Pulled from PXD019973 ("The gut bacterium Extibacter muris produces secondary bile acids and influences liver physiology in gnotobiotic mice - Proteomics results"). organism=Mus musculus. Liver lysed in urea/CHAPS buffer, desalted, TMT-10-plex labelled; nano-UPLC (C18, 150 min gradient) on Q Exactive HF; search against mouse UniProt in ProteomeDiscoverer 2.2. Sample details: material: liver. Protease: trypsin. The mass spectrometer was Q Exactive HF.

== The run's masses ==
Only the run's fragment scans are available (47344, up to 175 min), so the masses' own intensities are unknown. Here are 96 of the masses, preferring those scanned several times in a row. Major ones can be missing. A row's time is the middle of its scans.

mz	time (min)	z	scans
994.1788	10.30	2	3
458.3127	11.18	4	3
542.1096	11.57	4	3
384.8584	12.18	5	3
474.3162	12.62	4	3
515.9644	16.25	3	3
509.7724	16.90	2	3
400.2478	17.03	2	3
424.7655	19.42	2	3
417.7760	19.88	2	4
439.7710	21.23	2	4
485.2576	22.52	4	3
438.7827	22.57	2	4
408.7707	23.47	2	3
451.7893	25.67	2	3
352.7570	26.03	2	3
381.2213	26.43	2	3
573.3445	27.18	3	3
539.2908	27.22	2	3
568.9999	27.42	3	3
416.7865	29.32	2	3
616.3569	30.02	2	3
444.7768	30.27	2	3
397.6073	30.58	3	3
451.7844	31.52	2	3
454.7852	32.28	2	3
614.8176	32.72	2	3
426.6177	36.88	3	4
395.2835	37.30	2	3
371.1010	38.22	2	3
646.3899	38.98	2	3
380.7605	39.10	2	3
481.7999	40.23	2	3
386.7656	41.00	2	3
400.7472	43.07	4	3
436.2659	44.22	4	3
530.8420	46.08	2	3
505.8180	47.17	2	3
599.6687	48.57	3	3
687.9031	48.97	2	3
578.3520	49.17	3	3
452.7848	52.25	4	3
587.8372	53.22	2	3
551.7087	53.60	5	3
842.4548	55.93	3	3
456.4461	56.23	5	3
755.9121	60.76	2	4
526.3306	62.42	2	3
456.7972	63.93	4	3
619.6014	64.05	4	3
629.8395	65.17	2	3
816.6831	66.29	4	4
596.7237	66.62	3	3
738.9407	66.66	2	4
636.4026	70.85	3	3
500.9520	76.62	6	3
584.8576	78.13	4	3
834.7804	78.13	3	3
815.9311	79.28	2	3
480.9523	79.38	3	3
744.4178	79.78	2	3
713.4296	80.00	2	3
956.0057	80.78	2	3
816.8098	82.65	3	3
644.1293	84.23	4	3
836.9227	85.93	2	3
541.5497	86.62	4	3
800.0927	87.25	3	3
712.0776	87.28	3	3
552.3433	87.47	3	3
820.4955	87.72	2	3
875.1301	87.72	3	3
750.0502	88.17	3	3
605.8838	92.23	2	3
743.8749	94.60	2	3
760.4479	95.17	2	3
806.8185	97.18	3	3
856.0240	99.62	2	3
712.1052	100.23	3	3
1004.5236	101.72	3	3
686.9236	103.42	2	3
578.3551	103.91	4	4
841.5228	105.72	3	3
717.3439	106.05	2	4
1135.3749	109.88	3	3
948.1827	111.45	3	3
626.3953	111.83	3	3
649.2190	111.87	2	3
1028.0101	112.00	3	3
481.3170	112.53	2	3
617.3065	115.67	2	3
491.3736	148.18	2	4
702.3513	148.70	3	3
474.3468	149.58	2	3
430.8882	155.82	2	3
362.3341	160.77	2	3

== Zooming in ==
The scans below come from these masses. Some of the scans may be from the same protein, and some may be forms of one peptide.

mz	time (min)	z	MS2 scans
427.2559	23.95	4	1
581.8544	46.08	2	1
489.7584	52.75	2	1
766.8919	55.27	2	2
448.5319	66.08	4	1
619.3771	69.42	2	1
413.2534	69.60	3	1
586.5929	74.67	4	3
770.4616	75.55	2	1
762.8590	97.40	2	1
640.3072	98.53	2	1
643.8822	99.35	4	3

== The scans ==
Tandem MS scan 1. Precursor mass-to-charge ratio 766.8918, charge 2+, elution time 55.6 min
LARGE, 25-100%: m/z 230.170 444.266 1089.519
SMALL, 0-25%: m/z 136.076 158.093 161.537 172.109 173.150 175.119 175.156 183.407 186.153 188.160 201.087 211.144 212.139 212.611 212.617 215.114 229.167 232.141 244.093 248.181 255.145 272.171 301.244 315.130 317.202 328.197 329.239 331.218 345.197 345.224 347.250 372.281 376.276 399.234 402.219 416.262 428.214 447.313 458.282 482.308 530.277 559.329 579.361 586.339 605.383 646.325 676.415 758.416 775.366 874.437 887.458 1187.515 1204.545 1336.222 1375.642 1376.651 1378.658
Peptide: (tmt)-VN(deam)SDEVGGEALGR (high, 99%)
Protein: Hemoglobin subunit beta-1 (Hbb-b1, P02088) (or a close relative)
Peak annotations:
y1-NH3	158.093
y1	175.119
internal-EA	201.087
y2-NH3	215.114
cleaved tag	230.170
y2	232.141
internal-GGE	244.093
a1	301.244
internal-GGEA	315.130
y3-NH3	328.197
b1	329.239
y3	345.224
y4-NH3	399.234
y4	416.262
b2	444.266
b4	646.325
y8	758.416
b5	775.366
b6	874.437
y9	887.458
y11	1089.519
y12-NH3	1187.515
y12	1204.545

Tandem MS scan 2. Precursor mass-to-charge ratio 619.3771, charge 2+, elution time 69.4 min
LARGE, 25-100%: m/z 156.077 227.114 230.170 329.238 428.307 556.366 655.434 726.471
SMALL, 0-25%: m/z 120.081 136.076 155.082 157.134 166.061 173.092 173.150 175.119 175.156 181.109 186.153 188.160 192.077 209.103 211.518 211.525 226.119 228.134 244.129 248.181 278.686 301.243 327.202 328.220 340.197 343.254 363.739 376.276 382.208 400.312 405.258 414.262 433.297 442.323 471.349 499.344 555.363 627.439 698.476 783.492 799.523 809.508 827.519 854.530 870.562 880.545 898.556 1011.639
Peptide: (tmt)-VVAGVATALAH (high, 99%)
Protein: Hemoglobin subunit beta-1 (Hbb-b1, P02088) (or a close relative)
Peak annotations:
internal-AT-H2O	155.082
y1	156.077
internal-AT	173.092
y2-H2O	209.103
internal-ATA-H2O	226.119
y2	227.114
internal-VAG	228.134
cleaved tag	230.170
internal-ATA	244.129
a1	301.243
internal-VAGV	327.202
b1	329.238
y3	340.197
a2	400.312
b2	428.307
a3	471.349
b3	499.344
b4	556.366
a5	627.439
b5	655.434
a6	698.476
b6	726.471
a7	799.523
b7-H2O	809.508
b7	827.519
a8	870.562
b8-H2O	880.545
b8	898.556
b9	1011.639

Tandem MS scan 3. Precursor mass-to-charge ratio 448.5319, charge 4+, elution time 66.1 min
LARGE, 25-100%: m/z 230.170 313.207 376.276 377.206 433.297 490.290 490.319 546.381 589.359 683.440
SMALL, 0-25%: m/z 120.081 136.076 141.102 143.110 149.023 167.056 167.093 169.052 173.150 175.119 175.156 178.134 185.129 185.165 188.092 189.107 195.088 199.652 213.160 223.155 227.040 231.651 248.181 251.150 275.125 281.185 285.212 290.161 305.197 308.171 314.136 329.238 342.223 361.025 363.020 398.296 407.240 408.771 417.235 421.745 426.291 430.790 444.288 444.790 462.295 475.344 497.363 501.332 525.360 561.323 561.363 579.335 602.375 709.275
Peptide: (tmt)-M(ox)IVIVLGHHLGK(tmt) (high, 99%)
Protein: Hemoglobin subunit beta-1 (Hbb-b1, P02088) (or a close relative)
Peak annotations:
cleaved tag	230.170
internal-LGH	308.171
y4++	342.223
y1	376.276
b1	377.206
internal-VLGH	407.240
b2-CH4SO	426.291
y2	433.297
a2	462.295
b2	490.290
b3-CH4SO	525.360
y3	546.381
a3	561.363
b3	589.359
y4	683.440

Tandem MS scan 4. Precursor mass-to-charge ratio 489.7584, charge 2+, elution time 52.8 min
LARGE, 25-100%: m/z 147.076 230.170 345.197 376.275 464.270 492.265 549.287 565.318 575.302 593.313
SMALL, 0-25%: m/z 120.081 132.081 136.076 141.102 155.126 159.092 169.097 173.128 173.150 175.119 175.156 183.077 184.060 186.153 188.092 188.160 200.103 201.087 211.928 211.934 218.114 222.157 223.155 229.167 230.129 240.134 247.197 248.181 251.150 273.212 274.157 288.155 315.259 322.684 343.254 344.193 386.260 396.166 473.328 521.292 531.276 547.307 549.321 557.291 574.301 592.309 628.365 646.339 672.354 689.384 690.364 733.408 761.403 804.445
Peptide: (tmt)-DFTPAAQ (high, 98%)
Protein: Hemoglobin subunit beta-1 (Hbb-b1, P02088) (or a close relative)
Peak annotations:
F immonium	120.081
internal-PA-CO	141.102
y1	147.076
internal-PA	169.097
y2-H2O	200.103
y2-NH3	201.087
y2	218.114
cleaved tag	230.170
internal-PAA	240.134
b1	345.197
a2	464.270
b2	492.265
a3	565.318
b3-H2O	575.302
b3	593.313
b4-H2O	672.354
b4	690.364
a5	733.408
b5	761.403

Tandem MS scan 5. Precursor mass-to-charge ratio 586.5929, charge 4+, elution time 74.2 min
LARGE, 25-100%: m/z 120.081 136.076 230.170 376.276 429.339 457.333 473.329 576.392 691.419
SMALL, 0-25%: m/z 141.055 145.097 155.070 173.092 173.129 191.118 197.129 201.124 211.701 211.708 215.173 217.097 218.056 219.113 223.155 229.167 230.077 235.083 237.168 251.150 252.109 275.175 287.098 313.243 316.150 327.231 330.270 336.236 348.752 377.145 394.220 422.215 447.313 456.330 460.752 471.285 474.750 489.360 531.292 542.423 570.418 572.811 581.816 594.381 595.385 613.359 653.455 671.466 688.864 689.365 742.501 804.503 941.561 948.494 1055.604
Peptide: K(tmt)VITAFNDGLNHLDSLK(tmt) (high, 98%)
Protein: Hemoglobin subunit beta-1 (Hbb-b1, P02088) (or a close relative)
Peak annotations:
F immonium	120.081
internal-TA-CO	145.097
internal-TA	173.092
internal-SL-CO	173.129
internal-AF-CO	191.118
internal-SL	201.124
internal-AF	219.113
internal-HL-CO	223.155
internal-ND	230.077
cleaved tag	230.170
internal-HL	251.150
internal-NH	252.109
internal-NDG	287.098
internal-LDS	316.150
b4-H2O++	327.231
a1	330.270
b4++	336.236
y1	376.276
internal-FND	377.145
internal-GLNH	422.215
a2	429.339
b2	457.333
y6++	471.285
y2	489.360
a3	542.423
b3	570.418
y3	576.392
y9++	613.359
b4-H2O	653.455
b4	671.466
y4	691.419
b5	742.501
y5	804.503
y6	941.561
y7	1055.604

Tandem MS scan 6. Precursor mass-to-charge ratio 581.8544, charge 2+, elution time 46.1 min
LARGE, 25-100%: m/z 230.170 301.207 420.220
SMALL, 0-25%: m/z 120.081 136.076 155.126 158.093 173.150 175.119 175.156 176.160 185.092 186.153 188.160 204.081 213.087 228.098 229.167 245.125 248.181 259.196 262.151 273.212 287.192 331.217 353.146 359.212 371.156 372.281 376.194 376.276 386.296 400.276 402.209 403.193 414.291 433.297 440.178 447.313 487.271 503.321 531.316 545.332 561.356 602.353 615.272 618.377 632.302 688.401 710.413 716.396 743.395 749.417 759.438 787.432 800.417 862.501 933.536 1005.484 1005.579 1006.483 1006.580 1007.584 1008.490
Peptide: (tmt)-AIMGNAK(tmt) (high, 99%)
Protein: Hemoglobin subunit beta-1 (Hbb-b1, P02088) (or a close relative)
Peak annotations:
cleaved tag	230.170
a1	273.212
b1	301.207
y1	376.276
a2	386.296
b2	414.291
y2	447.313
b3	545.332
y3	561.356
b4	602.353
y4	618.377
a5	688.401
b5	716.396
y5	749.417
a6	759.438
b6	787.432
y6	862.501

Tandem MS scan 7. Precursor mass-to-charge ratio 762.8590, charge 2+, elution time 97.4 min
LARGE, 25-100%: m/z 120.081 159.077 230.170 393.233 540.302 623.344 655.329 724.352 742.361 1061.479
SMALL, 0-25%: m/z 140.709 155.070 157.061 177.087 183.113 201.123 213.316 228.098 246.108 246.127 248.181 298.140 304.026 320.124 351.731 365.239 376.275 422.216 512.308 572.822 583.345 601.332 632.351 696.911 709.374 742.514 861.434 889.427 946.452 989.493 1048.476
Peptide: (tmt)-YFDSFGDLSSAS (high, 99%)
Protein: Hemoglobin subunit beta-1 (Hbb-b1, P02088) (or a close relative)
Peak annotations:
F immonium	120.081
y2-H2O	159.077
y2	177.087
internal-LS-H2O	183.113
internal-LS	201.123
cleaved tag	230.170
y3-H2O	246.108
internal-FGD	320.124
a1	365.239
b1	393.233
a2	512.308
b2	540.302
b3	655.329
b4-H2O	724.352
b4	742.361
a5	861.434
b5	889.427
b6	946.452
b7	1061.479

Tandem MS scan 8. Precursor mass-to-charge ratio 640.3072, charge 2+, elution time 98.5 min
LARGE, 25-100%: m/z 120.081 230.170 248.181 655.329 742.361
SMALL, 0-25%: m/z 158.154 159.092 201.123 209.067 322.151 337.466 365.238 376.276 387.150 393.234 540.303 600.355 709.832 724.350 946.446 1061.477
Relative to scan 7, this peptide measures about 245.10 Da lighter. The peaks in common include that scan's b1, b2, b3, b4, b6 and b7.
Peptide: (tmt)-YFDSFGDLS (high, 99%)
Protein: Hemoglobin subunit beta-1 (Hbb-b1, P02088) (or a close relative)
Peak annotations:
F immonium	120.081
y2-H2O	201.123
cleaved tag	230.170
a1	365.238
b1	393.234
b2	540.303
b3	655.329
b4-H2O	724.350
b4	742.361
b6	946.446
b7	1061.477

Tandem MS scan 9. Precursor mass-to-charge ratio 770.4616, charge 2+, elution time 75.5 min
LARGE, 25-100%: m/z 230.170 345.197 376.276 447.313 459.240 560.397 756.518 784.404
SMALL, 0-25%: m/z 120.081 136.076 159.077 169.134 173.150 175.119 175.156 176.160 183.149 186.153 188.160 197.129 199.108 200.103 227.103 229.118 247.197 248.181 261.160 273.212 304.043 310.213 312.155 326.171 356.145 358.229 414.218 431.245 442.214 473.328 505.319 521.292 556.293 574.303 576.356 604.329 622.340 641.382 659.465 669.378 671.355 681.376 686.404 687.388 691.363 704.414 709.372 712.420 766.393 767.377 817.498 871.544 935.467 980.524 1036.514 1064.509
Peptide: (tmt)-DNPLDPVLAK(tmt) (high, 99%)
Protein: Leucine-rich repeat-containing protein 59 (Lrrc59, Q922Q8)
Peak annotations:
internal-PV-CO	169.134
internal-PV	197.129
internal-LD	229.118
cleaved tag	230.170
internal-PVL	310.213
internal-DPV	312.155
internal-PLD	326.171
b1	345.197
y1	376.276
a2	431.245
b2-NH3	442.214
y2	447.313
b2	459.240
b3	556.293
y3	560.397
a4	641.382
y4	659.465
b4	669.378
y5	756.518
b5-H2O	766.393
b5-NH3	767.377
b5	784.404
y6	871.544
b7	980.524
Likely also present: (tmt)-QYTSPEEIDAQLQAEK(tmt), charge 3, m/z 770.08; its peaks: y2 505.319, b2 521.292, y3 576.356, b3 622.340, y4 704.414, b4 709.372, y5 817.498, b6 935.467, b7 1064.509

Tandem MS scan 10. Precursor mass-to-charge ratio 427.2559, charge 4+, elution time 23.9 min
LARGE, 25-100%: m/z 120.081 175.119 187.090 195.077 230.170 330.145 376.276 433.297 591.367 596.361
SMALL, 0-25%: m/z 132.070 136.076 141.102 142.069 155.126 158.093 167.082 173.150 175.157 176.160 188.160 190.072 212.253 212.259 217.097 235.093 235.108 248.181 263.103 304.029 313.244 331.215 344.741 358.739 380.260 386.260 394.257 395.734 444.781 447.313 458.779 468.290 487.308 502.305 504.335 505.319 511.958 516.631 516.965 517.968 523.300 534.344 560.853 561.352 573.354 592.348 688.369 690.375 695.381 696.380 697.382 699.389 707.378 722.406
Peptide: (tmt)-EK(tmt)AEEK(tmt)ER (fairly high, 90%)
Protein: Leucine-rich repeat-containing protein 59 (Lrrc59, Q922Q8)
Peak annotations:
y1-NH3	158.093
y1	175.119
cleaved tag	230.170
y3++	331.215
b2++	358.739
b3++	394.257
y4++	395.734
b4++	458.779
b6+++	468.290
b5++	523.300

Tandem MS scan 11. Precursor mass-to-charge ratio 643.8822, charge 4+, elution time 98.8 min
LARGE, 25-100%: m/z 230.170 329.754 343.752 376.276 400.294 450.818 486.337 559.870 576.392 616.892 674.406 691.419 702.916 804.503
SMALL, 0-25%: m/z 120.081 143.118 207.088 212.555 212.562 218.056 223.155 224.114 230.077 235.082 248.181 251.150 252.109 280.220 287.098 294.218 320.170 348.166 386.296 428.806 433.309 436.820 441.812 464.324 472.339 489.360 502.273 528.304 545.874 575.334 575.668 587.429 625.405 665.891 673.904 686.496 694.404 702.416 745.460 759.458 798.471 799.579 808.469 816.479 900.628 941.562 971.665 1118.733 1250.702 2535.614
Against scan 5, the neutral mass is about 229.16 Da heavier. The peaks in common include that scan's y1, y2, y3, y4, y5 and y6. Shifted by that mass, divided by the ion's charge: that scan's b2 to 686.496, b3 to 799.579, b4 to 900.628, b4++ to 450.818, b5 to 971.665.
Peptide: (tmt)-K(tmt)VITAFNDGLNHLDSLK(tmt) (high, 99%)
Protein: Hemoglobin subunit beta-1 (Hbb-b1, P02088) (or a close relative)
Peak annotations:
F immonium	120.081
internal-HL-CO	223.155
internal-NH-CO	224.114
internal-ND	230.077
cleaved tag	230.170
internal-HL	251.150
internal-NH	252.109
internal-NDG	287.098
b1++	294.218
b2++	343.752
y1	376.276
b3++	400.294
b4-H2O++	441.812
b4++	450.818
b5++	486.337
y2	489.360
y7++	528.304
b6++	559.870
y3	576.392
b1	587.429
b7++	616.892
b8-NH3++	665.891
b8++	674.406
b2	686.496
y4	691.419
b9-NH3++	694.404
b9++	702.916
b10++	759.458
b3	799.579
y5	804.503
b11++	816.479
b4	900.628
y6	941.562
b5	971.665
b6	1118.733

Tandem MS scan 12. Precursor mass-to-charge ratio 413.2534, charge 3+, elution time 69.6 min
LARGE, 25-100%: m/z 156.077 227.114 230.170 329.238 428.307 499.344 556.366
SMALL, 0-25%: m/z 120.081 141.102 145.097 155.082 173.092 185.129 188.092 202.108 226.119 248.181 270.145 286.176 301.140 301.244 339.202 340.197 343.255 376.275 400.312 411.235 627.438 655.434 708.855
The same neutral mass as scan 2, in a different charge state and at about the same time. The peaks in common include that scan's b1, b2, b3, b4, b5, y1, y2 and y3.
Peptide: (tmt)-VVAGVATALAH (high, 99%)
Protein: Hemoglobin subunit beta-1 (Hbb-b1, P02088) (or a close relative)
Peak annotations:
internal-AT-CO	145.097
internal-AT-H2O	155.082
y1	156.077
internal-AT	173.092
internal-AL	185.129
y2	227.114
cleaved tag	230.170
internal-TAL	286.176
a1	301.244
b1	329.238
y3	340.197
a2	400.312
y4	411.235
b2	428.307
b3	499.344
b4	556.366
a5	627.438
b5	655.434

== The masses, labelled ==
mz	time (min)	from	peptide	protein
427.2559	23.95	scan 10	(tmt)-EK(tmt)AEEK(tmt)ER	Lrrc59
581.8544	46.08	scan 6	(tmt)-AIMGNAK(tmt)	Hbb-b1 (or a close relative)
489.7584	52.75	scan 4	(tmt)-DFTPAAQ	Hbb-b1 (or a close relative)
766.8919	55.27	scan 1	(tmt)-VN(deam)SDEVGGEALGR	Hbb-b1 (or a close relative)
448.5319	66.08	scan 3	(tmt)-M(ox)IVIVLGHHLGK(tmt)	Hbb-b1 (or a close relative)
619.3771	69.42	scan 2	(tmt)-VVAGVATALAH	Hbb-b1 (or a close relative)
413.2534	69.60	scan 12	(tmt)-VVAGVATALAH	Hbb-b1 (or a close relative)
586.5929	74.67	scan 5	K(tmt)VITAFNDGLNHLDSLK(tmt)	Hbb-b1 (or a close relative)
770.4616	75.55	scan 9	(tmt)-DNPLDPVLAK(tmt)	Lrrc59
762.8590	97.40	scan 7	(tmt)-YFDSFGDLSSAS	Hbb-b1 (or a close relative)
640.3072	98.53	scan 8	(tmt)-YFDSFGDLS	Hbb-b1 (or a close relative)
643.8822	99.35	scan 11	(tmt)-K(tmt)VITAFNDGLNHLDSLK(tmt)	Hbb-b1 (or a close relative)

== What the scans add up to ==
- Scans 1, 2, 3, 4, 5, 6, 7, 8, 11 and 12: 8 peptides of Hemoglobin subunit beta-1 (Hbb-b1, P02088). These scans cover residues 19-31, 42-60, 67-83, 110-128 and 134-144 of its 147 residues. 4 of the peptides could also come from a close relative.
- Scans 9 and 10: 2 peptides of Leucine-rich repeat-containing protein 59 (Lrrc59, Q922Q8). These scans cover residues 117-126 and 191-198 of its 307 residues.